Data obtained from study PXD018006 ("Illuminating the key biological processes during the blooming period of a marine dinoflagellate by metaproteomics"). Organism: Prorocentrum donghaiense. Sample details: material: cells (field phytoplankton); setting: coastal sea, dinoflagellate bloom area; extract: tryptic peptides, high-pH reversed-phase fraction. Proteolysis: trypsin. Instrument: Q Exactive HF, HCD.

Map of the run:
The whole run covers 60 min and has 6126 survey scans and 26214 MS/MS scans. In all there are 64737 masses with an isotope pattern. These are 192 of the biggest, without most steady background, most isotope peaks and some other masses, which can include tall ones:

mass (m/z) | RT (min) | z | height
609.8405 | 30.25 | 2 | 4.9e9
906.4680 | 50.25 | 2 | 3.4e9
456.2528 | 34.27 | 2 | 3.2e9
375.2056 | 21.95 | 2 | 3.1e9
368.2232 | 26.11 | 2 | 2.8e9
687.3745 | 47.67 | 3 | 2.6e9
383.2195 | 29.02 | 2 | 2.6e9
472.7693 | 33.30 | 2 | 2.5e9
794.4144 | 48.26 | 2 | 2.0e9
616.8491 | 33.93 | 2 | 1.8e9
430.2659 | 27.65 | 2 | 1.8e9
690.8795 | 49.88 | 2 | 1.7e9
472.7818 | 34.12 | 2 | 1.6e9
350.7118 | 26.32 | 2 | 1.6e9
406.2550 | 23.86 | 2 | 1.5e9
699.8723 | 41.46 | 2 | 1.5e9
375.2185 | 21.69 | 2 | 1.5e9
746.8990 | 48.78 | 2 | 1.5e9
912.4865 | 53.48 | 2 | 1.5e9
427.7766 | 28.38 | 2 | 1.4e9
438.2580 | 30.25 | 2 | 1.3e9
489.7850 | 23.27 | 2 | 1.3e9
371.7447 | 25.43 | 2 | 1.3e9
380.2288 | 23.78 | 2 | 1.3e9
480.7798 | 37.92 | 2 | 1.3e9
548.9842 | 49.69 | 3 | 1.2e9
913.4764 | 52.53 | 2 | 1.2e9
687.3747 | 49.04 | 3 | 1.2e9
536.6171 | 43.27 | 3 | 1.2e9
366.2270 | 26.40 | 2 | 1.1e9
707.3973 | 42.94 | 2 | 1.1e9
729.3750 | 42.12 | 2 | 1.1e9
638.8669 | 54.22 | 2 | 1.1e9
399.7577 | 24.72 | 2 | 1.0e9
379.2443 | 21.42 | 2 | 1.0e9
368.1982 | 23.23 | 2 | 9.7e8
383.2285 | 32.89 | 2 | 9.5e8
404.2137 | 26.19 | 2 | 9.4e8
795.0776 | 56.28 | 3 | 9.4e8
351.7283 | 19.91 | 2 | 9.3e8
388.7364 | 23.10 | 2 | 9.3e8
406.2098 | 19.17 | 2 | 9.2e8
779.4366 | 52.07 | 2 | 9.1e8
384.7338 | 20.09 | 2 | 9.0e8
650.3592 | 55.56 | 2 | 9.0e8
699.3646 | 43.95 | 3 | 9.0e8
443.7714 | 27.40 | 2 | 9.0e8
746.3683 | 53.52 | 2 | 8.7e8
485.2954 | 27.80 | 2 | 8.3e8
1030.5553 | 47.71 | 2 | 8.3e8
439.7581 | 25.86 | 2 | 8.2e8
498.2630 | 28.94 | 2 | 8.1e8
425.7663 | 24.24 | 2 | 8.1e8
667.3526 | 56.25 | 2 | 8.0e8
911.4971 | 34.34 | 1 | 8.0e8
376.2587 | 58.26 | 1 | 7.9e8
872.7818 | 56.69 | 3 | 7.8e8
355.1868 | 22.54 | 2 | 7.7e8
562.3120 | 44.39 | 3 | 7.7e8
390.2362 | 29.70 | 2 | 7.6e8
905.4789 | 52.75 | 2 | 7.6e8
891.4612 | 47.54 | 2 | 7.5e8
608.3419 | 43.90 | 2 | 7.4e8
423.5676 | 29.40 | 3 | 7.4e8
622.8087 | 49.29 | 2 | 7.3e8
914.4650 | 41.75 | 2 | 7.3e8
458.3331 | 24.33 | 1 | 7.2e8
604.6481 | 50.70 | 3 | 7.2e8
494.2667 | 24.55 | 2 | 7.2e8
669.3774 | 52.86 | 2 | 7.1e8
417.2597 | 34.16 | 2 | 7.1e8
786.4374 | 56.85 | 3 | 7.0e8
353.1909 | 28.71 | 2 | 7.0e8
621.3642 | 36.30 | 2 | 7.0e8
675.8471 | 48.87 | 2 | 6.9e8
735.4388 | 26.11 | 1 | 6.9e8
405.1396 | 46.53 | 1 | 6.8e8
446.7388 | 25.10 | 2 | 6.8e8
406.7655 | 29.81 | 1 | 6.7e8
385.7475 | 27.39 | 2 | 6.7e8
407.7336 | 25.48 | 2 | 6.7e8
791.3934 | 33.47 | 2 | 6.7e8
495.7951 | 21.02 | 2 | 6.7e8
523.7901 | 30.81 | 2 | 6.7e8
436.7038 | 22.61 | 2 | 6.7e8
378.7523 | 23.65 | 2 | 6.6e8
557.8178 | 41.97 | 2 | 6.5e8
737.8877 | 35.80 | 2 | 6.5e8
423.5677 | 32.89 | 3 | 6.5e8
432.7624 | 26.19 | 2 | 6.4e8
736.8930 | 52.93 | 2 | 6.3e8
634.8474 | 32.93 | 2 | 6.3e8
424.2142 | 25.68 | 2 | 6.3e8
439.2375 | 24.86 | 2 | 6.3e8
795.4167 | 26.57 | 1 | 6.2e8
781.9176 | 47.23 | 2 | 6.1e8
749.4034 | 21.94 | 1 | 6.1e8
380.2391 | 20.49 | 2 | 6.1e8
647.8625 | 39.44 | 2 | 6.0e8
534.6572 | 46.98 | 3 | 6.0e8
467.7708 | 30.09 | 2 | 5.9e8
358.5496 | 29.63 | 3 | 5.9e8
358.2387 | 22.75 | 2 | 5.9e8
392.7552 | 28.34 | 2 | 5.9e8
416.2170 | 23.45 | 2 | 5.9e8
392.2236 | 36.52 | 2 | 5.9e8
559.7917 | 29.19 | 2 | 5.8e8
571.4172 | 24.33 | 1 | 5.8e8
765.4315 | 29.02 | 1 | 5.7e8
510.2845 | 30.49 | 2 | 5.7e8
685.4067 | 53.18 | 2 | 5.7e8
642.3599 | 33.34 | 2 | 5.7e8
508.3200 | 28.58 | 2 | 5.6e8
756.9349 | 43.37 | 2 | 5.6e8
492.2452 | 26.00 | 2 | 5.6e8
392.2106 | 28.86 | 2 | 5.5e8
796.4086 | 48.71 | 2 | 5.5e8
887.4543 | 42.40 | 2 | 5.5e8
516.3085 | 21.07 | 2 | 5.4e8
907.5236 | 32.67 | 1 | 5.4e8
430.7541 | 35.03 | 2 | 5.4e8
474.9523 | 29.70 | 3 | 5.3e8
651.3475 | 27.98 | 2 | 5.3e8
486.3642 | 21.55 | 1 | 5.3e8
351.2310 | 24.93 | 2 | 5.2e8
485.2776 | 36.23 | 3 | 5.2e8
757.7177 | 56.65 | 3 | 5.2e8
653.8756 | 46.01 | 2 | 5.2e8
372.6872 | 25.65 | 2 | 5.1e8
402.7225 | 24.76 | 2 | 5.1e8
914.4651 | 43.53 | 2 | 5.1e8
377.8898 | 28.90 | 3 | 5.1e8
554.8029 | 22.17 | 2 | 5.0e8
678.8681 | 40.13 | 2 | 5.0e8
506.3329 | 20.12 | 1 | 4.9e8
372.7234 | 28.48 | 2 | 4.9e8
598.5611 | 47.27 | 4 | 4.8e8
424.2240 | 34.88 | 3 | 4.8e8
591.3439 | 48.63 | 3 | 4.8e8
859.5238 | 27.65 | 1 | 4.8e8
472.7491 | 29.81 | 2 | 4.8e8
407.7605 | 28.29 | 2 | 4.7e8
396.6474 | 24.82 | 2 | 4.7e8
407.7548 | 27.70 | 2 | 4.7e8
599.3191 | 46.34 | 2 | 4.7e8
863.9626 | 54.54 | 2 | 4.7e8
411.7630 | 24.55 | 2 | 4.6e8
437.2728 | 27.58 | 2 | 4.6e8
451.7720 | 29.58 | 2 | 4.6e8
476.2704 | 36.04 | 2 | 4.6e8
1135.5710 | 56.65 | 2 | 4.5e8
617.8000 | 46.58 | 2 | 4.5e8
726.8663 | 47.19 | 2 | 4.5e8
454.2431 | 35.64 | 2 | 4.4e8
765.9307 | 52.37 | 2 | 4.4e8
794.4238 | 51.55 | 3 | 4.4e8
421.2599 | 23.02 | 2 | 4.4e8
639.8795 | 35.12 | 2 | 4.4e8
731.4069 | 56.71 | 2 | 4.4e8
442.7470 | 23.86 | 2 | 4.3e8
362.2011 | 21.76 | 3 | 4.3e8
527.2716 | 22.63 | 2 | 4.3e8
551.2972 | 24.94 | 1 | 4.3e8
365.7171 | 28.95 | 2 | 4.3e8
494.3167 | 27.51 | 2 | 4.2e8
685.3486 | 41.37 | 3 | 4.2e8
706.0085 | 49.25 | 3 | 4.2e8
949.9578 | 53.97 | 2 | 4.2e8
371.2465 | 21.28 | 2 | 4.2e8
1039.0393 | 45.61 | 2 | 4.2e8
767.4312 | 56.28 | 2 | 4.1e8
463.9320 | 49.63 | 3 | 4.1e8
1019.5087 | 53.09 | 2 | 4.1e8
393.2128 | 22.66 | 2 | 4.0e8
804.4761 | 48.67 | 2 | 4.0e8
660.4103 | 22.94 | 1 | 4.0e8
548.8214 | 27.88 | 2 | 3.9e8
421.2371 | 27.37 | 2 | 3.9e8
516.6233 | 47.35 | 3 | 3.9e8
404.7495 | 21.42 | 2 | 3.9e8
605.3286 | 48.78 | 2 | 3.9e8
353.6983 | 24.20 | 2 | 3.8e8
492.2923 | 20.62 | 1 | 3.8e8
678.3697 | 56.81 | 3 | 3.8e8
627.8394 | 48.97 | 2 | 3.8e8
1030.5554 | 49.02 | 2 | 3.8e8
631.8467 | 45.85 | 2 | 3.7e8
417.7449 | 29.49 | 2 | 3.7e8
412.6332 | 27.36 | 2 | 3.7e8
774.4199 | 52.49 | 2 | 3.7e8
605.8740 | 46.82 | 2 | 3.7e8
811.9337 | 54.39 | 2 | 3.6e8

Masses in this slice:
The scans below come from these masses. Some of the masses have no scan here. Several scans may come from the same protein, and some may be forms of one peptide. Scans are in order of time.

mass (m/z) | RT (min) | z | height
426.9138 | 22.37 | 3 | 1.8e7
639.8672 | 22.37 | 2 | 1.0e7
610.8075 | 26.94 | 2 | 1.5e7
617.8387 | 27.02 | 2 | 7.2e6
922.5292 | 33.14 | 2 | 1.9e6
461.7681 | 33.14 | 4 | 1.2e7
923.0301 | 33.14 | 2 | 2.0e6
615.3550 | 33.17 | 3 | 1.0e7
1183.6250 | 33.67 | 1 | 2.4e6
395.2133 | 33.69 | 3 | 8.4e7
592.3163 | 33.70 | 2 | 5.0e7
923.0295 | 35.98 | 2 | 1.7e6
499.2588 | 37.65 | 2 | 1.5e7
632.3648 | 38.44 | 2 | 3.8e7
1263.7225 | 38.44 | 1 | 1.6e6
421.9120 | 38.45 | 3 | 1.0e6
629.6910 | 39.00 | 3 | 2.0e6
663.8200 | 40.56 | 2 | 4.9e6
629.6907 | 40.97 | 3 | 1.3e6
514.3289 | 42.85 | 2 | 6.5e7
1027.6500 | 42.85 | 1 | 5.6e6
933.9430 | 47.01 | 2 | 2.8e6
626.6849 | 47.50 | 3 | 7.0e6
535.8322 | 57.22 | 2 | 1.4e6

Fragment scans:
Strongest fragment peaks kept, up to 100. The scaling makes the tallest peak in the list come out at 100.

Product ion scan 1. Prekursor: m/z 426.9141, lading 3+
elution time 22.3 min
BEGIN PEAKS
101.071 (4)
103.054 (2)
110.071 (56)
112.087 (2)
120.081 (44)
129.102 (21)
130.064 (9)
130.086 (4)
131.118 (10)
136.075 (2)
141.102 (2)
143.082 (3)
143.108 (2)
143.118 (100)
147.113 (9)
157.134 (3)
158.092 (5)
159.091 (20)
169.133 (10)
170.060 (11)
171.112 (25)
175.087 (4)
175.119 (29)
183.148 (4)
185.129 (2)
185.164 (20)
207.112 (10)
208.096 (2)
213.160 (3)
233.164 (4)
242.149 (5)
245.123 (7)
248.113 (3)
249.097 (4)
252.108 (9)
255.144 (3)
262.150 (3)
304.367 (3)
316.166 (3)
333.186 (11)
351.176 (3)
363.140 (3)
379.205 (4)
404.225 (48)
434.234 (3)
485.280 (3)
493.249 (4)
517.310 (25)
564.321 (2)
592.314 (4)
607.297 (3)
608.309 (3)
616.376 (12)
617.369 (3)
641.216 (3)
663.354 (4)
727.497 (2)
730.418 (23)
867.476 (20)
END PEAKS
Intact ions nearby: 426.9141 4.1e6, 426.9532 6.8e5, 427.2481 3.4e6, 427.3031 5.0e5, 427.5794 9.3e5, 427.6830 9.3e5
Best hit: AVLQHNVLAASR
Certainty: very high, 99%
Alternative assignments: none close
Source protein: COP9 signalosome complex subunit 4 (PCOR1329_LOCUS59250, A0ABN9VM39, Prorocentrum cordatum)
Ions assigned:
* 175.119 = y1 +R
* 262.150 = y2 +S
* 333.186 = y3 +A
* 404.225 = y4 +A
* 517.310 = y5 +L
* 616.376 = y6 +V
* 730.418 = y7 +N
* 867.476 = y8 +H
* 171.112 = b2 +AV
* 663.354 = b6
* 158.092 = y1-NH3
* 245.123 = y2-NH3
* 143.118 = a2
* 143.082 = AA internal
* 157.134 = LA-CO internal
* 185.129 = LA internal
* 185.164 = VL-CO internal
* 213.160 = VL internal
* 242.149 = LQ internal
* 252.108 = HN internal
* 351.176 = HNV internal
* 379.205 = LQH internal
* 493.249 = LQHN internal
* 101.071 = imm. Q
* 110.071 = imm. H
* 112.087 = imm. R-NH3

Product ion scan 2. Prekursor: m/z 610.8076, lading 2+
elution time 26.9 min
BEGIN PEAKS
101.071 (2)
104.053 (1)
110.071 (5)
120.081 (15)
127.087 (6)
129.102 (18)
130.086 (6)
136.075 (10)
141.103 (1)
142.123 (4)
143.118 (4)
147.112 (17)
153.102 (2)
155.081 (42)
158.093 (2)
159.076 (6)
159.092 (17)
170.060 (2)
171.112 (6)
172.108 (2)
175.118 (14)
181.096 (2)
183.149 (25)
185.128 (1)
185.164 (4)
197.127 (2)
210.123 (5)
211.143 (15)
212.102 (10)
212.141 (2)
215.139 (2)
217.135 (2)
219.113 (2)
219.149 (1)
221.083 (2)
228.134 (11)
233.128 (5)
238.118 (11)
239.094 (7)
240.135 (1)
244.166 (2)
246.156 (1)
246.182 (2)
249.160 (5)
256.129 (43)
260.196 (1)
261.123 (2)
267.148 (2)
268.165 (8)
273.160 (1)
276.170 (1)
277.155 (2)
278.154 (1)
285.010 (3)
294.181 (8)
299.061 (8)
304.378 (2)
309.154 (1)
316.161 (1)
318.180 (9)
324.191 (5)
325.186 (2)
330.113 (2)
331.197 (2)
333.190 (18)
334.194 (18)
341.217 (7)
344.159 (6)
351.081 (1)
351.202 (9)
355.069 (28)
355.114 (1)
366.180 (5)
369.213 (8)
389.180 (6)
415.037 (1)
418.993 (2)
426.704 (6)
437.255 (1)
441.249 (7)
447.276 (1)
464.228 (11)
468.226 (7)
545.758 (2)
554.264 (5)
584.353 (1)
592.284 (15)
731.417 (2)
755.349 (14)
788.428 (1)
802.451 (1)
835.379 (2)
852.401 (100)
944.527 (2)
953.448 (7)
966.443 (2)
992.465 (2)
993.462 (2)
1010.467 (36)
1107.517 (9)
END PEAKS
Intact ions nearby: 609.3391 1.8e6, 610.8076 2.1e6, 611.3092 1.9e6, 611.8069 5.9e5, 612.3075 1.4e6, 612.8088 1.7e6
Best hit: LPGTPYQMSAR
Certainty: very high, 99%
Alternative assignments: none close
Source protein: Kinetochore protein SPC25 (PCOR1329_LOCUS74160, A0ABN9X7J2, Prorocentrum cordatum)
Ions assigned:
* 175.118 = y1 +R
* 246.156 = y2 +A
* 333.190 = y3 +S
* 464.228 = y4 +M
* 592.284 = y5 +Q
* 755.349 = y6 +Y
* 852.401 = y7 +P
* 426.704 = y7++
* 953.448 = y8 +T
* 1010.467 = y9 +G
* 1107.517 = y10 +P
* 554.264 = y10++
* 211.143 = b2 +LP
* 268.165 = b3 +G
* 369.213 = b4 +T
* 158.093 = y1-NH3
* 316.161 = y3-NH3
* 835.379 = y7-NH3
* 468.226 = y8-H2O++
* 992.465 = y9-H2O
* 351.202 = b4-H2O
* 183.149 = a2
* 341.217 = a4
* 127.087 = PG-CO internal
* 155.081 = PG internal
* 159.076 = GT internal
* 233.128 = PY-CO internal
* 238.118 = PGT-H2O internal
* 256.129 = PGT internal
* 261.123 = PY internal
* 389.180 = PYQ internal
* 101.071 = imm. Q
* 104.053 = imm. M
* 136.075 = imm. Y
* 993.462 = y9-H2O M+1

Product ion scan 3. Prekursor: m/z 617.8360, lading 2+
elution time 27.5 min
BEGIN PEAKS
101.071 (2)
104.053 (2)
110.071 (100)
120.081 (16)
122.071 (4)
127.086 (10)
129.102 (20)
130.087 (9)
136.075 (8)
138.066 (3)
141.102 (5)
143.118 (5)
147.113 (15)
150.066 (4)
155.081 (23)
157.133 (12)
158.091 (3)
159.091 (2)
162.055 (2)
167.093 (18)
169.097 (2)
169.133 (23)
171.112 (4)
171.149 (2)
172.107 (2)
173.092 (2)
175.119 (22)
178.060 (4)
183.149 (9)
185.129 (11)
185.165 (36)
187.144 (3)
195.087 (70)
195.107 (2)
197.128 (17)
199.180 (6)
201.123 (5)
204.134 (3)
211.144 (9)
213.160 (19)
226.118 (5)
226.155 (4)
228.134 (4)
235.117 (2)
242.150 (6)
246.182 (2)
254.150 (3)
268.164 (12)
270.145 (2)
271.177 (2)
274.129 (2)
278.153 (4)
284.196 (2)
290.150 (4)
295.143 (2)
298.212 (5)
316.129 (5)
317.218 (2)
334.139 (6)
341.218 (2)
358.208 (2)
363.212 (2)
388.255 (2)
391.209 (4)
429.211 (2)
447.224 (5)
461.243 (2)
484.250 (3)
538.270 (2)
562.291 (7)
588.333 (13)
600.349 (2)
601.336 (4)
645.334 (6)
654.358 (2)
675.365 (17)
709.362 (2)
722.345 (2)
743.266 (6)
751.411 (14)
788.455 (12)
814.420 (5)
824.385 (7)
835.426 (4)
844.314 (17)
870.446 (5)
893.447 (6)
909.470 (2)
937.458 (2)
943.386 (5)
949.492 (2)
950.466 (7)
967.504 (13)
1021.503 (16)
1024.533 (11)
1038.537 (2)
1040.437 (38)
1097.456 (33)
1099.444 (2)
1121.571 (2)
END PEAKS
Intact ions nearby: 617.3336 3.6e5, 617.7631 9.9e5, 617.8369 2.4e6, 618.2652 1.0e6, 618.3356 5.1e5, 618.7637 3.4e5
Best hit: unidentified

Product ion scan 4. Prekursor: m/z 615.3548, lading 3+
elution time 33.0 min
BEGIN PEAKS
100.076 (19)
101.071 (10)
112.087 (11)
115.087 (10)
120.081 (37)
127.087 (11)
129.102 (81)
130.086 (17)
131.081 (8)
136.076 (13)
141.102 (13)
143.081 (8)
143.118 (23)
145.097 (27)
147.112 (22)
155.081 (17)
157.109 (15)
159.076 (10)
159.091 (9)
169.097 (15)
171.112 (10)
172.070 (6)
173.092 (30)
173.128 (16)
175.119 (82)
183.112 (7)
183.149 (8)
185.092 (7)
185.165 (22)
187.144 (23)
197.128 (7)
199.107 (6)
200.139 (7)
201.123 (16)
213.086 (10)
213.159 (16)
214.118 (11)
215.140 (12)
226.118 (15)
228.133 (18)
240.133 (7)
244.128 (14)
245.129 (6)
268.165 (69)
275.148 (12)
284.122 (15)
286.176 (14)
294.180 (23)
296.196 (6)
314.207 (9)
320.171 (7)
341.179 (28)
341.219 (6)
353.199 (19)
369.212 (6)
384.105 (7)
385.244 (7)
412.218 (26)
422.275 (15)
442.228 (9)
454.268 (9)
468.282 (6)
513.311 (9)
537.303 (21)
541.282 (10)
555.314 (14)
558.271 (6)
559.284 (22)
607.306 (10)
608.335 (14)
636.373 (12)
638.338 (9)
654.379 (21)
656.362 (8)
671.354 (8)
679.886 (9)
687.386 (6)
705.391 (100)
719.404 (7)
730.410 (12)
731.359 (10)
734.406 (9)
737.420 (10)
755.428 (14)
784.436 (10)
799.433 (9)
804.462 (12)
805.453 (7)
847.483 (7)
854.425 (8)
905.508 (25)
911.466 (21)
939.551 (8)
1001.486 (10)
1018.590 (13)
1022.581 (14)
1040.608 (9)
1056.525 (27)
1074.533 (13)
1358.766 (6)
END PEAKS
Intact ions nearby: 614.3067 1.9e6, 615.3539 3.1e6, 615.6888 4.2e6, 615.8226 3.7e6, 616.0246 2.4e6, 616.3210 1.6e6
Best hit: ATLVTPDKLTVPADKFK
Certainty: very high, 99%
Alternative assignments: none close
Source protein: Nucleoside-diphosphate kinase (PCOR1329_LOCUS18876, A0ABN9RCM9, Prorocentrum cordatum)
Ions assigned:
* 147.112 = y1 +K
* 294.180 = y2 +F
* 422.275 = y3 +K
* 537.303 = y4 +D
* 608.335 = y5 +A
* 705.391 = y6 +P
* 353.199 = y6++
* 804.462 = y7 +V
* 905.508 = y8 +T
* 1018.590 = y9 +L
* 1358.766 = y12 +PDK
* 679.886 = y12++
* 730.410 = y13++ +T
* 173.092 = b2 +AT
* 286.176 = b3 +L
* 385.244 = b4 +V
* 939.551 = b9
* 654.379 = b13++
* 129.102 = y1-H2O
* 130.086 = y1-NH3
* 687.386 = y6-H2O
* 155.081 = b2-H2O
* 268.165 = b3-H2O
* 468.282 = b5-H2O
* 1022.581 = b10-H2O
* 145.097 = a2
* 284.122 = PAD internal
* 296.196 = TLV-H2O internal
* 314.207 = TLV internal
* 341.179 = PDK internal
* 369.212 = TVPA internal
* 412.218 = PADK internal
* 442.228 = TPDK internal
* 454.268 = PDKL internal
* 555.314 = PDKLT internal
* 559.284 = PADKF internal
* 120.081 = imm. F

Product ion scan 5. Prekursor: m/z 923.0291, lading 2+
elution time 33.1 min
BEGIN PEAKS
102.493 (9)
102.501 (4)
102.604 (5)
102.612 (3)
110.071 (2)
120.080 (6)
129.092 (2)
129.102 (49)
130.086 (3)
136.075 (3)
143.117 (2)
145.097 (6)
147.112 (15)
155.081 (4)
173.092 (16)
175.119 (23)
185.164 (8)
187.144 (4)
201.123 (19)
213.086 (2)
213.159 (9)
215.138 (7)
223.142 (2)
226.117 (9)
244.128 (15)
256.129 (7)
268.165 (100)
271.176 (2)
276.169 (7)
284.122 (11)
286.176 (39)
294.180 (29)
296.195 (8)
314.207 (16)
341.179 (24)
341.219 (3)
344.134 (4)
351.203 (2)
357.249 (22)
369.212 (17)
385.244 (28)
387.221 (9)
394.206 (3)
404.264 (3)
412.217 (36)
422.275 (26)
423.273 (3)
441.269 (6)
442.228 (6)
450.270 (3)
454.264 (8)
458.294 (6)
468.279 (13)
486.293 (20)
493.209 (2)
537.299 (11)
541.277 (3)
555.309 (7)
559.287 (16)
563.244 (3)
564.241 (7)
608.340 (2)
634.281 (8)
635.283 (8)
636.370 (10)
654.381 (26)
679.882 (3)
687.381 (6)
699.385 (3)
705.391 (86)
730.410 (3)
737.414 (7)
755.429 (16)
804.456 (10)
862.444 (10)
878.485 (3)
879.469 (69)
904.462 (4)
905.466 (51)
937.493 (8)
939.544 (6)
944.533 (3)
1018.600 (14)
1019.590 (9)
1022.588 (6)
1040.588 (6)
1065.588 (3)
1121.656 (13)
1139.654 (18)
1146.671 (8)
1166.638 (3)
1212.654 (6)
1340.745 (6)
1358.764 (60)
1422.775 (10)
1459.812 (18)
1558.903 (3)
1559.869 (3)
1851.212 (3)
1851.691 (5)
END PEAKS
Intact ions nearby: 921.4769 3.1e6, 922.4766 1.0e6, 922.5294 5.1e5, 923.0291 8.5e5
Best hit: ATLVTPDKLTVPADKFK with an M+1 precursor
Certainty: very high, 99%
Alternative assignments: none close
Source protein: Nucleoside-diphosphate kinase (PCOR1329_LOCUS18876, A0ABN9RCM9, Prorocentrum cordatum)
Ions assigned:
* 147.112 = y1 +K
* 294.180 = y2 +F
* 422.275 = y3 +K
* 537.299 = y4 +D
* 608.340 = y5 +A
* 705.391 = y6 +P
* 804.456 = y7 +V
* 1018.600 = y9 +LT
* 1146.671 = y10 +K
* 1358.764 = y12 +PD
* 679.882 = y12++
* 1459.812 = y13 +T
* 730.410 = y13++
* 1558.903 = y14 +V
* 173.092 = b2 +AT
* 286.176 = b3 +L
* 385.244 = b4 +V
* 486.293 = b5 +T
* 939.544 = b9
* 1040.588 = b10 +T
* 1139.654 = b11 +V
* 654.381 = b13++ +PA
* 1422.775 = b14 +D
* 129.102 = y1-H2O
* 130.086 = y1-NH3
* 276.169 = y2-H2O
* 404.264 = y3-H2O
* 687.381 = y6-H2O
* 1340.745 = y12-H2O
* 878.485 = y16-NH3++
* 155.081 = b2-H2O
* 268.165 = b3-H2O
* 468.279 = b5-H2O
* 1022.588 = b10-H2O
* 1121.656 = b11-H2O
* 145.097 = a2
* 357.249 = a4
* 458.294 = a5
* 185.164 = LV-CO internal
* 187.144 = TL-CO internal
* 201.123 = VT internal
* 213.086 = PD internal
* 213.159 = LV internal
* 215.138 = TL internal
* 244.128 = DK internal
* 284.122 = PAD internal
* 296.195 = TLV-H2O internal
* 314.207 = TLV internal
* 341.179 = PDK internal
* 369.212 = TVPA internal
* 412.217 = PADK internal
* 442.228 = TPDK internal
* 454.264 = PDKL internal
* 555.309 = PDKLT internal
* 559.287 = PADKF internal
* 120.080 = imm. F

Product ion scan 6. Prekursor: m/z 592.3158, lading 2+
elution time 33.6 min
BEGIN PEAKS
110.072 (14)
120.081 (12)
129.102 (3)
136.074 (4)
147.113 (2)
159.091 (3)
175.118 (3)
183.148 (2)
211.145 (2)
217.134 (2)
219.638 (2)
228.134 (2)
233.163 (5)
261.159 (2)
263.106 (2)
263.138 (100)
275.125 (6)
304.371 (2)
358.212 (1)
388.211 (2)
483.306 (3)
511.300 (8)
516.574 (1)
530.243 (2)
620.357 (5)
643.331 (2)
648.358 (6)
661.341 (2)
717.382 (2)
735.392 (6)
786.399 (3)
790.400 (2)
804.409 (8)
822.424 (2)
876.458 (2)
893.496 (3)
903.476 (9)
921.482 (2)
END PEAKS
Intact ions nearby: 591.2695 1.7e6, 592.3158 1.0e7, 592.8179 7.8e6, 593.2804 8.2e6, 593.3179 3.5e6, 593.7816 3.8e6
Best hit: IFLHHSSVPF
Certainty: very high, 99%
Alternative assignments: none close
Source protein: Phosphoribosyl-AMP cyclohydrolase (PCOR1329_LOCUS21886, A0ABN9RNZ8, Prorocentrum cordatum)
Ions assigned:
* 263.138 = y2 +PF
* 261.159 = b2 +IF
* 511.300 = b4 +LH
* 648.358 = b5 +H
* 735.392 = b6 +S
* 822.424 = b7 +S
* 717.382 = b6-H2O
* 804.409 = b7-H2O
* 903.476 = b8-H2O
* 233.163 = a2
* 483.306 = a4
* 275.125 = HH internal
* 110.072 = imm. H
* 120.081 = imm. F

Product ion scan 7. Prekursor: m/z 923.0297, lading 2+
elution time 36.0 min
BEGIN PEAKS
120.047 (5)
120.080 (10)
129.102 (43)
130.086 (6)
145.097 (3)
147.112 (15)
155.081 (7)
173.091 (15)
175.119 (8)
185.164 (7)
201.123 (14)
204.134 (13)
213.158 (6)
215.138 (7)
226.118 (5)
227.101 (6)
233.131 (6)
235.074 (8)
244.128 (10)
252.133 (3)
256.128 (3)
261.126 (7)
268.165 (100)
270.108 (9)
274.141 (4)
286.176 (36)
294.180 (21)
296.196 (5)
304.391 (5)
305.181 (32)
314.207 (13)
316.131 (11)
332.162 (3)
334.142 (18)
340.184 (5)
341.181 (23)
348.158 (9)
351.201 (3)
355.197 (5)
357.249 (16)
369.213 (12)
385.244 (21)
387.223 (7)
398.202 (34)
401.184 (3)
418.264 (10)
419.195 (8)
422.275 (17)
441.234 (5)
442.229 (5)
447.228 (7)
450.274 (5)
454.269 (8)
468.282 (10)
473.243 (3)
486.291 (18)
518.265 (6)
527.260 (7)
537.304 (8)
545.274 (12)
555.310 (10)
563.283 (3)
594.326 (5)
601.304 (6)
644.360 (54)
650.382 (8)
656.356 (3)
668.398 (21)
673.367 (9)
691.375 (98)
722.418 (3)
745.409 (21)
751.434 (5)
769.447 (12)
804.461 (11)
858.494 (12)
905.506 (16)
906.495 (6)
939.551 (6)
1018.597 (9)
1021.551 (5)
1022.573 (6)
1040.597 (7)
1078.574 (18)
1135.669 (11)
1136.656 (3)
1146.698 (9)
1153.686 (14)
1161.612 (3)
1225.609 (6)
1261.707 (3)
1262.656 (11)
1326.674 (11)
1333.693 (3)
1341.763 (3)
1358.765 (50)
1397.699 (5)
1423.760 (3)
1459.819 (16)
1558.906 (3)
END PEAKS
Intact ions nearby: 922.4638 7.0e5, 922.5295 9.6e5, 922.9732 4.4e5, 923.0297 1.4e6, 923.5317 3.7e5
Best hit: ATLVTPDKLTVPADKFK with an M+1 precursor
Certainty: very high, 99%
Alternative assignments: none close
Source protein: Nucleoside-diphosphate kinase (PCOR1329_LOCUS18876, A0ABN9RCM9, Prorocentrum cordatum)
Ions assigned:
* 147.112 = y1 +K
* 294.180 = y2 +F
* 422.275 = y3 +K
* 537.304 = y4 +D
* 804.461 = y7 +VPA
* 905.506 = y8 +T
* 1018.597 = y9 +L
* 1146.698 = y10 +K
* 1261.707 = y11 +D
* 1358.765 = y12 +P
* 1459.819 = y13 +T
* 173.091 = b2 +AT
* 286.176 = b3 +L
* 385.244 = b4 +V
* 486.291 = b5 +T
* 939.551 = b9
* 1040.597 = b10 +T
* 129.102 = y1-H2O
* 130.086 = y1-NH3
* 155.081 = b2-H2O
* 268.165 = b3-H2O
* 468.282 = b5-H2O
* 145.097 = a2
* 357.249 = a4
* 296.196 = TLV-H2O internal
* 314.207 = TLV internal
* 341.181 = PDK internal
* 369.213 = TVPA internal
* 442.229 = TPDK internal
* 555.310 = PDKLT internal
* 120.080 = imm. F

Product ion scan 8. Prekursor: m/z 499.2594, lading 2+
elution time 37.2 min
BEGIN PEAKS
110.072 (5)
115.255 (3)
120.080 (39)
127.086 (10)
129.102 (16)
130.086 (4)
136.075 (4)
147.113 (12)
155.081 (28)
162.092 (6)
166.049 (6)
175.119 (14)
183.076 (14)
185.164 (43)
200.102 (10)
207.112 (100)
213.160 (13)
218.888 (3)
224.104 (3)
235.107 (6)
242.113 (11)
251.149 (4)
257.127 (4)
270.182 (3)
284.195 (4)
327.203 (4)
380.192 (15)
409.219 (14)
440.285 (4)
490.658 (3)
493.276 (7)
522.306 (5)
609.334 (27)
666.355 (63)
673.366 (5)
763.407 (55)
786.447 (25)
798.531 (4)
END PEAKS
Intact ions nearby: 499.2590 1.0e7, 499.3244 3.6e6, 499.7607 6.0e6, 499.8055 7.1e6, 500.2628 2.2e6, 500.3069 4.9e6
Best hit: SFPGSISFR
Certainty: high, 95%
Alternative assignments: none close
Source protein: AB hydrolase-1 domain-containing protein (PCOR1329_LOCUS13080, A0ABN9QQ52, Prorocentrum cordatum)
Ions assigned:
* 175.119 = y1 +R
* 409.219 = y3 +SF
* 522.306 = y4 +I
* 609.334 = y5 +S
* 666.355 = y6 +G
* 763.407 = y7 +P
* 235.107 = b2 +SF
* 207.112 = a2
* 127.086 = PG-CO internal
* 155.081 = PG internal
* 224.104 = PGS-H2O internal
* 242.113 = PGS internal
* 120.080 = imm. F

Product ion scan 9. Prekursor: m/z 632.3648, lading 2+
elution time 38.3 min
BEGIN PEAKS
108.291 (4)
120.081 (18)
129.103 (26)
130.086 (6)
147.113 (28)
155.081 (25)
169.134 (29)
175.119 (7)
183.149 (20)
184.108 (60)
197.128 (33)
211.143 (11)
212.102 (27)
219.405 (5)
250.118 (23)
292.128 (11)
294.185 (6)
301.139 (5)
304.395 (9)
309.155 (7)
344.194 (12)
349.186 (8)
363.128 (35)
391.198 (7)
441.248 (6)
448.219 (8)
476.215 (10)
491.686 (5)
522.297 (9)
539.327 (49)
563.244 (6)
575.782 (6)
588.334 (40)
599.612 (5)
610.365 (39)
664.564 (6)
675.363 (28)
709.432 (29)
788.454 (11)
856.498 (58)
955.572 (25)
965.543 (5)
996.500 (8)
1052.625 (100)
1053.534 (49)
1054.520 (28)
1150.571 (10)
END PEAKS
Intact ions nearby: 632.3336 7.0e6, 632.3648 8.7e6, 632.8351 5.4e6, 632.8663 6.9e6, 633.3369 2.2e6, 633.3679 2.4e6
Best hit: NPPVFVAPGPLR
Certainty: very high, 99%
Alternative assignments: none close
Source protein: Apple domain-containing protein (PCOR1329_LOCUS83017, A0ABN9YAN4, Prorocentrum cordatum)
Ions assigned:
* 175.119 = y1 +R
* 539.327 = y5
* 610.365 = y6 +A
* 709.432 = y7 +V
* 856.498 = y8 +F
* 955.572 = y9 +V
* 1052.625 = y10 +P
* 212.102 = b2 +NP
* 309.155 = b3 +P
* 522.297 = y5-NH3
* 292.128 = b3-NH3
* 391.198 = b4-NH3
* 184.108 = a2
* 155.081 = PG internal
* 169.134 = PV-CO internal
* 183.149 = PL-CO internal
* 197.128 = PV internal
* 211.143 = PL internal
* 344.194 = PVF internal
* 441.248 = PPVF internal
* 120.081 = imm. F

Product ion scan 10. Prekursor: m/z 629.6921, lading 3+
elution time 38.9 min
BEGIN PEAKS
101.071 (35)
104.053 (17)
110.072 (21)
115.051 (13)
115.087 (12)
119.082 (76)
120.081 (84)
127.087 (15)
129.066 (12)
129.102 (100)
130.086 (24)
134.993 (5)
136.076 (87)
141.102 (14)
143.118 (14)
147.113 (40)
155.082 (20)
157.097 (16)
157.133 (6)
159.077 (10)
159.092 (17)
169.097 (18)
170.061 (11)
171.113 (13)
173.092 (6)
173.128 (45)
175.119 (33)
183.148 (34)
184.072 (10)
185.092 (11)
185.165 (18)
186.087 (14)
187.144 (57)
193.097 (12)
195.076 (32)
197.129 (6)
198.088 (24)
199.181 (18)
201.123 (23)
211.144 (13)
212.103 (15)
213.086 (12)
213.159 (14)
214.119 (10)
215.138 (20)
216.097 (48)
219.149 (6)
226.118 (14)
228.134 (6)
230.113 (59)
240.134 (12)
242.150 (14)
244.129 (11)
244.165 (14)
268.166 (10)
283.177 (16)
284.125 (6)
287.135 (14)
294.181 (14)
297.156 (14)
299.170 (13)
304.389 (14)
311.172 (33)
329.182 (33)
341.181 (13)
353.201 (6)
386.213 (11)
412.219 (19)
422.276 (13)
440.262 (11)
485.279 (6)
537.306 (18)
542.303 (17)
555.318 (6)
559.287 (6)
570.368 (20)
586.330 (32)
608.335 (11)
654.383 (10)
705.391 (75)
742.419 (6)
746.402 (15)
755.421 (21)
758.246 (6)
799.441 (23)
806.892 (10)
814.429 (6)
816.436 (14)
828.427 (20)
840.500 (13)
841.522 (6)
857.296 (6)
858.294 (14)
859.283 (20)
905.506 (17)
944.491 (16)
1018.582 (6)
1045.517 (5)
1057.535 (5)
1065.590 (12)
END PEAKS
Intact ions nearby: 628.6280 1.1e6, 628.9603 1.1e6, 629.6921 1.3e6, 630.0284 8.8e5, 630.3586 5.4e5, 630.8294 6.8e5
Against scan 4, the neutral mass is about 43.01 Da heavier. Recurring here: that scan's y2, y3, y4, y5, y6, y6++, y8 and y9. Moved by the same mass: scan 4's b2 to 216.097, b3 to 329.182.
Best hit: [Carbamyl]-ATLVTPDKLTVPADKFK
Certainty: high, 85%
Alternative assignments: none close
Source protein: Nucleoside-diphosphate kinase (PCOR1329_LOCUS18876, A0ABN9RCM9, Prorocentrum cordatum)
Ions assigned:
* 147.113 = y1 +K
* 294.181 = y2 +F
* 422.276 = y3 +K
* 537.306 = y4 +D
* 608.335 = y5 +A
* 705.391 = y6 +P
* 353.201 = y6++
* 905.506 = y8 +TV
* 1018.582 = y9 +L
* 115.051 = b1 +[Carbamyl]-A
* 216.097 = b2 +T
* 329.182 = b3 +L
* 542.303 = b10++
* 129.102 = y1-H2O
* 130.086 = y1-NH3
* 198.088 = b2-H2O
* 311.172 = b3-H2O
* 1065.590 = b10-H2O
* 268.166 = VPA internal
* 284.125 = PAD internal
* 341.181 = PDK internal
* 412.219 = PADK internal
* 559.287 = PADKF internal
* 654.383 = PDKLTV internal
* 120.081 = imm. F

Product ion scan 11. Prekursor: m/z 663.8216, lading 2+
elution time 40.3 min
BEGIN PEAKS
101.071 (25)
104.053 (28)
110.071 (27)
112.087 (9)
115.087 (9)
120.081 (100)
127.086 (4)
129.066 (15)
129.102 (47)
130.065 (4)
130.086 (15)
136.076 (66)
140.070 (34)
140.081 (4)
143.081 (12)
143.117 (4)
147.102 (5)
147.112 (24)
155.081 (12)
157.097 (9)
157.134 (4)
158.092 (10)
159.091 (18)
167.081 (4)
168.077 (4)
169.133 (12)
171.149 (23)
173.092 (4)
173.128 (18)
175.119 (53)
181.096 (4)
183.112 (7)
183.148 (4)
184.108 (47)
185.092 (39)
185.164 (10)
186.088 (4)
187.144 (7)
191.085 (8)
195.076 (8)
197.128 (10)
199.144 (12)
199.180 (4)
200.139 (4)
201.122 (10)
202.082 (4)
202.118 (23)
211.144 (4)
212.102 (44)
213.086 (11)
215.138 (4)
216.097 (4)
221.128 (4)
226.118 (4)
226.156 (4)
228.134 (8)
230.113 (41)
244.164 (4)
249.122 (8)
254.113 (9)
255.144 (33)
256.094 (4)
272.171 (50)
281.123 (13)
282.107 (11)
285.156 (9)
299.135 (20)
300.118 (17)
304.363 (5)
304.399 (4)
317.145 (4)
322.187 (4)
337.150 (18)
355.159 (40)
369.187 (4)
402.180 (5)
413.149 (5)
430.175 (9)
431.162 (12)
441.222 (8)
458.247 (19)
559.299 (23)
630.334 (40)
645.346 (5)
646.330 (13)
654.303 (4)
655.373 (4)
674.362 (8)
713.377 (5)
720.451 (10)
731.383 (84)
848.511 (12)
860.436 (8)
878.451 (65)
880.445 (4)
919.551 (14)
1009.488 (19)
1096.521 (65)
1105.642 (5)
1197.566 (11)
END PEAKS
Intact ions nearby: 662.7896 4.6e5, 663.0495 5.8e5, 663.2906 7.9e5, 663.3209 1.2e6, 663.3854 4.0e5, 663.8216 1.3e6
Best hit: QTSMFTATWPR with an M+1 precursor
Certainty: very high, 99%
Alternative assignments: none close
Source protein: RNA helicase (PCOR1329_LOCUS57167, A0ABN9VEP4, Prorocentrum cordatum)
Ions assigned:
* 175.119 = y1 +R
* 272.171 = y2 +P
* 458.247 = y3 +W
* 559.299 = y4 +T
* 630.334 = y5 +A
* 731.383 = y6 +T
* 878.451 = y7 +F
* 1009.488 = y8 +M
* 1096.521 = y9 +S
* 1197.566 = y10 +T
* 230.113 = b2 +QT
* 317.145 = b3 +S
* 158.092 = y1-NH3
* 255.144 = y2-NH3
* 441.222 = y3-NH3
* 713.377 = y6-H2O
* 860.436 = y7-H2O
* 212.102 = b2-H2O
* 213.086 = b2-NH3
* 299.135 = b3-H2O
* 300.118 = b3-NH3
* 430.175 = b4-H2O
* 431.162 = b4-NH3
* 101.071 = a1
* 202.118 = a2
* 155.081 = TA-H2O internal
* 173.092 = TA internal
* 221.128 = FT-CO internal
* 249.122 = FT internal
* 104.053 = imm. M
* 112.087 = imm. R-NH3
* 120.081 = imm. F
* 159.091 = imm. W

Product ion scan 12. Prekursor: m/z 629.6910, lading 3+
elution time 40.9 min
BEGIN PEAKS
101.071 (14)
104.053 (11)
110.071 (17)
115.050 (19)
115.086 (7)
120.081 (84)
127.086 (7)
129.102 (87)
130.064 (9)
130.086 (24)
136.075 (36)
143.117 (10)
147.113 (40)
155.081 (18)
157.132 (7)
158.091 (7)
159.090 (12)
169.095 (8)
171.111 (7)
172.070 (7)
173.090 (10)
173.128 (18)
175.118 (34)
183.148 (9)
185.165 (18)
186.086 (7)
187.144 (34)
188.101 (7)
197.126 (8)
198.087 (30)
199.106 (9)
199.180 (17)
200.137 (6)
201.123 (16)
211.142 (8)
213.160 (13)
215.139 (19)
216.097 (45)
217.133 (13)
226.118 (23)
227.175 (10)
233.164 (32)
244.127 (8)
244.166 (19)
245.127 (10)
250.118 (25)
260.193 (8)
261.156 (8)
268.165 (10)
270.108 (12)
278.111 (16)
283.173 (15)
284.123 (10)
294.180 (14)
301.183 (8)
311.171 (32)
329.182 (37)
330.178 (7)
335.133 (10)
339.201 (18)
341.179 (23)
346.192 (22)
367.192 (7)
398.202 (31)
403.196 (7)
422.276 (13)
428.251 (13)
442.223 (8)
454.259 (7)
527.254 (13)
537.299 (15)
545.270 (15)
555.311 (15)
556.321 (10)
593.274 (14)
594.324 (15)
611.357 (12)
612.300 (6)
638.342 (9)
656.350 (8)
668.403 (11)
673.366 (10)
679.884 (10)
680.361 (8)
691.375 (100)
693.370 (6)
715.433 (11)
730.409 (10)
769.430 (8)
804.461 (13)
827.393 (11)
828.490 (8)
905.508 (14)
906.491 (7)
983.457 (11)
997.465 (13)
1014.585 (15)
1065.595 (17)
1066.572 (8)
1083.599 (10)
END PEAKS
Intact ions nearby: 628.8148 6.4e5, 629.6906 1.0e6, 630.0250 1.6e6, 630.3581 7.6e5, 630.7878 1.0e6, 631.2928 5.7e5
The same precursor as scan 10, but 2 min later. The peaks in common include that scan's b1, b2, b3, y1, y2, y3, y4 and y8.
Best hit: [Carbamyl]-ATLVTPDKLTVPADKFK
Certainty: high, 90%
Alternative assignments: none close
Source protein: Nucleoside-diphosphate kinase (PCOR1329_LOCUS18876, A0ABN9RCM9, Prorocentrum cordatum)
Ions assigned:
* 147.113 = y1 +K
* 294.180 = y2 +F
* 422.276 = y3 +K
* 537.299 = y4 +D
* 804.461 = y7 +VPA
* 905.508 = y8 +T
* 679.884 = y12++
* 730.409 = y13++ +T
* 115.050 = b1 +[Carbamyl]-A
* 216.097 = b2 +T
* 329.182 = b3 +L
* 428.251 = b4 +V
* 1083.599 = b10
* 129.102 = y1-H2O
* 130.086 = y1-NH3
* 198.087 = b2-H2O
* 311.171 = b3-H2O
* 1065.595 = b10-H2O
* 1066.572 = b10-NH3
* 188.101 = a2
* 301.183 = a3
* 268.165 = VPA internal
* 284.123 = PAD internal
* 341.179 = PDK internal
* 555.311 = PDKLT internal
* 120.081 = imm. F

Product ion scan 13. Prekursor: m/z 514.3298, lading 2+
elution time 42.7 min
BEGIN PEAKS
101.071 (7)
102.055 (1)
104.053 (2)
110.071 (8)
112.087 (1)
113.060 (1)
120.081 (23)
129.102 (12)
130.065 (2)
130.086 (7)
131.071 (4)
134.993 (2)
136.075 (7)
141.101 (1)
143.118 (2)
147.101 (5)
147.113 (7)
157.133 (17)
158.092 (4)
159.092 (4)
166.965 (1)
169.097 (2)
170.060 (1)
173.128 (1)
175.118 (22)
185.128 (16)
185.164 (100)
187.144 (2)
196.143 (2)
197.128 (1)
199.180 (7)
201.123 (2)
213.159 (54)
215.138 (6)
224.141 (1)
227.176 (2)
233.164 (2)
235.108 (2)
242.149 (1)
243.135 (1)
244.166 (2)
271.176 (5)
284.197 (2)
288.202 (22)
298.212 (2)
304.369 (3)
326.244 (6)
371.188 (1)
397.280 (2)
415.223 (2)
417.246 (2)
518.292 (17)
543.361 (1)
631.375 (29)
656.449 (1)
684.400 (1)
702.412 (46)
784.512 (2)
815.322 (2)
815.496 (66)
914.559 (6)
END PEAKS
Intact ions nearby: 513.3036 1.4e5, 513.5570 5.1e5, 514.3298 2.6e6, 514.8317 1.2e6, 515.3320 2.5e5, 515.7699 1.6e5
Best hit: LVIALTEIR
Certainty: very high, 99%
Alternative assignments: none close
Source protein: Uncharacterized protein (PCOR1329_LOCUS78435, A0ABN9XSB6, Prorocentrum cordatum)
Ions assigned:
* 175.118 = y1 +R
* 288.202 = y2 +I
* 417.246 = y3 +E
* 518.292 = y4 +T
* 631.375 = y5 +L
* 702.412 = y6 +A
* 815.496 = y7 +I
* 914.559 = y8 +V
* 213.159 = b2 +LV
* 326.244 = b3 +I
* 397.280 = b4 +A
* 158.092 = y1-NH3
* 271.176 = y2-NH3
* 684.400 = y6-H2O
* 185.164 = a2
* 157.133 = IA-CO internal
* 185.128 = IA internal
* 187.144 = LT-CO internal
* 197.128 = LT-H2O internal
* 215.138 = LT internal
* 243.135 = EI internal
* 284.197 = VIA internal
* 298.212 = IAL internal
* 102.055 = imm. E
* 112.087 = imm. R-NH3

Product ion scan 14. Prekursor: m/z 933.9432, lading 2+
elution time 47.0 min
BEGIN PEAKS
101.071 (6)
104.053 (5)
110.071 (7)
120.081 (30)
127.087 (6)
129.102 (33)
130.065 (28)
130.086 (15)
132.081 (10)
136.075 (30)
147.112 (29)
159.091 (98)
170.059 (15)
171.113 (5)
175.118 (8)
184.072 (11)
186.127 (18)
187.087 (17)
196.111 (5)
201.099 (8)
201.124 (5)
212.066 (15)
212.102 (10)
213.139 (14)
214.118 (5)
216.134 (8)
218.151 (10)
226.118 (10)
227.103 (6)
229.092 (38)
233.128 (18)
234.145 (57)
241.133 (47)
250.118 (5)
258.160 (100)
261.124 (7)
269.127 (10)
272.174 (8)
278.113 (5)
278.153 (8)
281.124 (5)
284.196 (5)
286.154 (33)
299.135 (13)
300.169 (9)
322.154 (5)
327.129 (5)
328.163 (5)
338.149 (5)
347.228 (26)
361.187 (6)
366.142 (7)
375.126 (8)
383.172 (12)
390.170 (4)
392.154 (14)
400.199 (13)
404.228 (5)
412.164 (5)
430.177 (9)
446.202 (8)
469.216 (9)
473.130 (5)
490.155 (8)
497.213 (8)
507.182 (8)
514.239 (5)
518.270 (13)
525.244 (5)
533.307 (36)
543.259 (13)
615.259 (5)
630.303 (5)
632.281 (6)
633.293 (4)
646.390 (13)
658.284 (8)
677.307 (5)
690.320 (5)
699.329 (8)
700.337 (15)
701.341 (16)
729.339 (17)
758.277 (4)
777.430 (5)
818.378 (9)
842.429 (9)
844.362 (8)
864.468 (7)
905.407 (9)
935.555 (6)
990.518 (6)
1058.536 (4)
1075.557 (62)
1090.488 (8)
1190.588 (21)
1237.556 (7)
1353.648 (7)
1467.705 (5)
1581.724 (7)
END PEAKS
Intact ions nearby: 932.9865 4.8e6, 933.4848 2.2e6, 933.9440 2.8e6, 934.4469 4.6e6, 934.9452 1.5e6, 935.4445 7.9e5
Best hit: WVNNYDPNSMLWISK
Certainty: very high, 99%
Alternative assignments: none close
Source protein: AB hydrolase-1 domain-containing protein (PCOR1329_LOCUS13080, A0ABN9QQ52, Prorocentrum cordatum)
Ions assigned:
* 147.112 = y1 +K
* 234.145 = y2 +S
* 347.228 = y3 +I
* 533.307 = y4 +W
* 646.390 = y5 +L
* 777.430 = y6 +M
* 864.468 = y7 +S
* 1075.557 = y9 +PN
* 1190.588 = y10 +D
* 1353.648 = y11 +Y
* 1581.724 = y13 +NN
* 286.154 = b2 +WV
* 400.199 = b3 +N
* 514.239 = b4 +N
* 677.307 = b5 +Y
* 129.102 = y1-H2O
* 130.086 = y1-NH3
* 216.134 = y2-H2O
* 1058.536 = y9-NH3
* 383.172 = b3-NH3
* 497.213 = b4-NH3
* 258.160 = a2
* 201.099 = NN-CO internal
* 201.124 = IS internal
* 212.102 = PN internal
* 214.118 = VN internal
* 229.092 = NN internal
* 250.118 = NY-CO internal
* 272.174 = LW-CO internal
* 278.113 = NY internal
* 281.124 = PNS-H2O internal
* 299.135 = PNS internal
* 300.169 = LW internal
* 327.129 = DPN internal
* 328.163 = VNN internal
* 392.154 = NNY internal
* 430.177 = PNSM internal
* 507.182 = NNYD internal
* 543.259 = PNSML internal
* 729.339 = PNSMLW internal
* 104.053 = imm. M
* 136.075 = imm. Y
* 159.091 = imm. W

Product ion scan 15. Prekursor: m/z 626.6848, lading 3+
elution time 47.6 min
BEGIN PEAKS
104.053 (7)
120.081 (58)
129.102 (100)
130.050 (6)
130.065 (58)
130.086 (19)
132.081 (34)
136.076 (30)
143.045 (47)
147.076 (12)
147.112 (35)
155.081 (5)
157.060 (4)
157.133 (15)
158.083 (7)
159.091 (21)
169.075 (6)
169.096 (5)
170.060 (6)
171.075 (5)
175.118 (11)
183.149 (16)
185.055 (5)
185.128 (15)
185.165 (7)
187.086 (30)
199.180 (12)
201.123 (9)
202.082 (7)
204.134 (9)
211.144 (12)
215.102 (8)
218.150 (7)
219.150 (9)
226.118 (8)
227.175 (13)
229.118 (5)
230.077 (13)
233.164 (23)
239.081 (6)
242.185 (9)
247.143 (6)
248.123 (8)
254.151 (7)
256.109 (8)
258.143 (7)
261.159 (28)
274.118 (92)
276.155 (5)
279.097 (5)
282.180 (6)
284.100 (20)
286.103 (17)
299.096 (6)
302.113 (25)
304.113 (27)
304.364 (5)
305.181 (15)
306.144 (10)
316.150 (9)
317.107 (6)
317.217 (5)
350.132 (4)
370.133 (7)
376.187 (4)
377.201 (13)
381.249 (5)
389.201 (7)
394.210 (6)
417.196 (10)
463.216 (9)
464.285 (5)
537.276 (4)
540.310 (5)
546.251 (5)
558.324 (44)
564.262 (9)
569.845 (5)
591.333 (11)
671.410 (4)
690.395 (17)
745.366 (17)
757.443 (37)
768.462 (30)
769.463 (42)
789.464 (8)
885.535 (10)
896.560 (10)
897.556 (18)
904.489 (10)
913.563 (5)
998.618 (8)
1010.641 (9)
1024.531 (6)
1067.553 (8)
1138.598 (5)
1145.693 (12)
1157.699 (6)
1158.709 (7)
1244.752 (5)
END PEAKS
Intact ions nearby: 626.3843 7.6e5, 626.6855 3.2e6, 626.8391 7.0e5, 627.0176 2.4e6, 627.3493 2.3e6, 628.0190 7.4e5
Best hit: VN[Deamidated]NSAFVFLKPLAVTEK
Certainty: high, 85%
Alternative assignments: none close
Source protein: Nucleoside-diphosphate kinase (PCOR1329_LOCUS18876, A0ABN9RCM9, Prorocentrum cordatum)
Ions assigned:
* 147.112 = y1 +K
* 276.155 = y2 +E
* 377.201 = y3 +T
* 757.443 = y7
* 885.535 = y8 +K
* 998.618 = y9 +L
* 1145.693 = y10 +F
* 1244.752 = y11 +V
* 215.102 = b2 +VN[Deamidated]
* 129.102 = y1-H2O
* 130.086 = y1-NH3
* 258.143 = y2-H2O
* 120.081 = imm. F

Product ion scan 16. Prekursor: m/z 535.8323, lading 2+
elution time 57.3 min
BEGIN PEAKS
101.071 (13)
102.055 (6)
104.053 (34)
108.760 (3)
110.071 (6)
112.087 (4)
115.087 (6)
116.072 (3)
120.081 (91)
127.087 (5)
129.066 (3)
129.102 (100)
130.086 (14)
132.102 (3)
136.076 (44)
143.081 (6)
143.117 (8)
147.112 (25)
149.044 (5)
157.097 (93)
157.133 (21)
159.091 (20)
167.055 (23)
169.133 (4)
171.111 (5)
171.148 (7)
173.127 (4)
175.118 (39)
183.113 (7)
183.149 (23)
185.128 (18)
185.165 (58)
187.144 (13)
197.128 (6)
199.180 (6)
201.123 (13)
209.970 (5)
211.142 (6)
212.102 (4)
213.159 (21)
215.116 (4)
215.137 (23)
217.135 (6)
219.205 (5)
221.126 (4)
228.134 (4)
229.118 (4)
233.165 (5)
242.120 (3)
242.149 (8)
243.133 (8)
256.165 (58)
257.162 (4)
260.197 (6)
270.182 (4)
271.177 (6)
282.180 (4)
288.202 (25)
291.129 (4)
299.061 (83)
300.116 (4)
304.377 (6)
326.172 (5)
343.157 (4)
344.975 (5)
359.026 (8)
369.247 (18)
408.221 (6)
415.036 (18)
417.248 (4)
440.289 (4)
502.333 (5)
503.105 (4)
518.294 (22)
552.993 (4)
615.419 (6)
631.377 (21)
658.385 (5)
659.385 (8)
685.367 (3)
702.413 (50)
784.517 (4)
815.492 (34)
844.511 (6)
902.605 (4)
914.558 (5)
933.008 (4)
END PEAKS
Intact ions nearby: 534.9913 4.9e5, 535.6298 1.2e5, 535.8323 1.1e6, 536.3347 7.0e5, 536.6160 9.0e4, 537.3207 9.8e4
Compared with scan 13, the neutral mass is about 43.01 Da heavier. Recurring here: scan 13's y1, y2, y3, y4, y5, y6, y7 and y8. Moved by the same mass: scan 13's b2 to 256.165, b3 to 369.247, b4 to 440.289.
Best hit: [Carbamyl]-LVIALTEIR
Certainty: high, 90%
Alternative assignments: none close
Source protein: Uncharacterized protein (PCOR1329_LOCUS78435, A0ABN9XSB6, Prorocentrum cordatum)
Ions assigned:
* 175.118 = y1 +R
* 288.202 = y2 +I
* 417.248 = y3 +E
* 518.294 = y4 +T
* 631.377 = y5 +L
* 702.413 = y6 +A
* 815.492 = y7 +I
* 914.558 = y8 +V
* 157.097 = b1 +[Carbamyl]-L
* 256.165 = b2 +V
* 369.247 = b3 +I
* 440.289 = b4 +A
* 271.177 = y2-NH3
* 129.102 = a1
* 102.055 = imm. E
* 112.087 = imm. R-NH3

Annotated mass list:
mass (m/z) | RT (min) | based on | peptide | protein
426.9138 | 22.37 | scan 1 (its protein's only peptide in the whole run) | AVLQHNVLAASR | COP9 signalosome complex subunit 4 (A0ABN9VM39) (rests on one peptide)
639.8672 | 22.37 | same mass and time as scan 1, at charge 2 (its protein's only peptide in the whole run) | AVLQHNVLAASR | COP9 signalosome complex subunit 4 (A0ABN9VM39) (rests on one peptide)
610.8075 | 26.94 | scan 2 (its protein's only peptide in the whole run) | LPGTPYQMSAR | Kinetochore protein SPC25 (A0ABN9X7J2) (rests on one peptide)
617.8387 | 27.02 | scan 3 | not assigned | -
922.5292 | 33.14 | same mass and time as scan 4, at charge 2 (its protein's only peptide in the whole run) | ATLVTPDKLTVPADKFK | Nucleoside-diphosphate kinase (A0ABN9RCM9) (rests on one peptide)
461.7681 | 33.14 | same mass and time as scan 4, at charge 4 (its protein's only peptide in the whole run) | ATLVTPDKLTVPADKFK | Nucleoside-diphosphate kinase (A0ABN9RCM9) (rests on one peptide)
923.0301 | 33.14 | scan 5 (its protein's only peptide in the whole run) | ATLVTPDKLTVPADKFK with an M+1 precursor | Nucleoside-diphosphate kinase (A0ABN9RCM9) (rests on one peptide)
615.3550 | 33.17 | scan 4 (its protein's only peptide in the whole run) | ATLVTPDKLTVPADKFK | Nucleoside-diphosphate kinase (A0ABN9RCM9) (rests on one peptide)
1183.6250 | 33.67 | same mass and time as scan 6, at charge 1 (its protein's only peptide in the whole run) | IFLHHSSVPF | Phosphoribosyl-AMP cyclohydrolase (A0ABN9RNZ8) (rests on one peptide)
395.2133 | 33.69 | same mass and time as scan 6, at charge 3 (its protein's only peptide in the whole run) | IFLHHSSVPF | Phosphoribosyl-AMP cyclohydrolase (A0ABN9RNZ8) (rests on one peptide)
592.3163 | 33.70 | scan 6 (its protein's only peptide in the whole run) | IFLHHSSVPF | Phosphoribosyl-AMP cyclohydrolase (A0ABN9RNZ8) (rests on one peptide)
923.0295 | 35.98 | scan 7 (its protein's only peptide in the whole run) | ATLVTPDKLTVPADKFK with an M+1 precursor | Nucleoside-diphosphate kinase (A0ABN9RCM9) (rests on one peptide)
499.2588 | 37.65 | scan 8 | SFPGSISFR | AB hydrolase-1 domain-containing protein (A0ABN9QQ52)
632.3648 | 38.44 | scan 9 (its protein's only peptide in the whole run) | NPPVFVAPGPLR | Apple domain-containing protein (A0ABN9YAN4) (rests on one peptide)
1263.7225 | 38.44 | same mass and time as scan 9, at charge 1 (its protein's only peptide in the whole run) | NPPVFVAPGPLR | Apple domain-containing protein (A0ABN9YAN4) (rests on one peptide)
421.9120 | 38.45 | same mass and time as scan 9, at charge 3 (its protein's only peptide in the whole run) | NPPVFVAPGPLR | Apple domain-containing protein (A0ABN9YAN4) (rests on one peptide)
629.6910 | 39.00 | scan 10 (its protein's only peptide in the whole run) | [Carbamyl]-ATLVTPDKLTVPADKFK | Nucleoside-diphosphate kinase (A0ABN9RCM9) (rests on one peptide)
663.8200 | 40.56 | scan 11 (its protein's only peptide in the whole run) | QTSMFTATWPR with an M+1 precursor | RNA helicase (A0ABN9VEP4) (rests on one peptide)
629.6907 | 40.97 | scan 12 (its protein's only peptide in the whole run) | [Carbamyl]-ATLVTPDKLTVPADKFK | Nucleoside-diphosphate kinase (A0ABN9RCM9) (rests on one peptide)
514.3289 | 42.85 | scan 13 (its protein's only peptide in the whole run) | LVIALTEIR | Uncharacterized protein (A0ABN9XSB6) (rests on one peptide)
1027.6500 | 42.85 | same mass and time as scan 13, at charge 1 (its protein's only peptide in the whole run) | LVIALTEIR | Uncharacterized protein (A0ABN9XSB6) (rests on one peptide)
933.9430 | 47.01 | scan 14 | WVNNYDPNSMLWISK | AB hydrolase-1 domain-containing protein (A0ABN9QQ52)
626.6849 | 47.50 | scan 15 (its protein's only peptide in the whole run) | VN[Deamidated]NSAFVFLKPLAVTEK | Nucleoside-diphosphate kinase (A0ABN9RCM9) (rests on one peptide)
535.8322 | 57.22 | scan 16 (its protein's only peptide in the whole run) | [Carbamyl]-LVIALTEIR | Uncharacterized protein (A0ABN9XSB6) (rests on one peptide)

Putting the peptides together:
- Scans 4, 5, 7, 10, 12 and 15: 2 peptides of Nucleoside-diphosphate kinase (PCOR1329_LOCUS18876, A0ABN9RCM9, Prorocentrum cordatum). These scans cover residues 2-18 and 62-78 of its 529 residues.
- Scans 8 and 14: 2 peptides of AB hydrolase-1 domain-containing protein (PCOR1329_LOCUS13080, A0ABN9QQ52, Prorocentrum cordatum). These scans cover residues 292-300 and 387-401 of its 600 residues.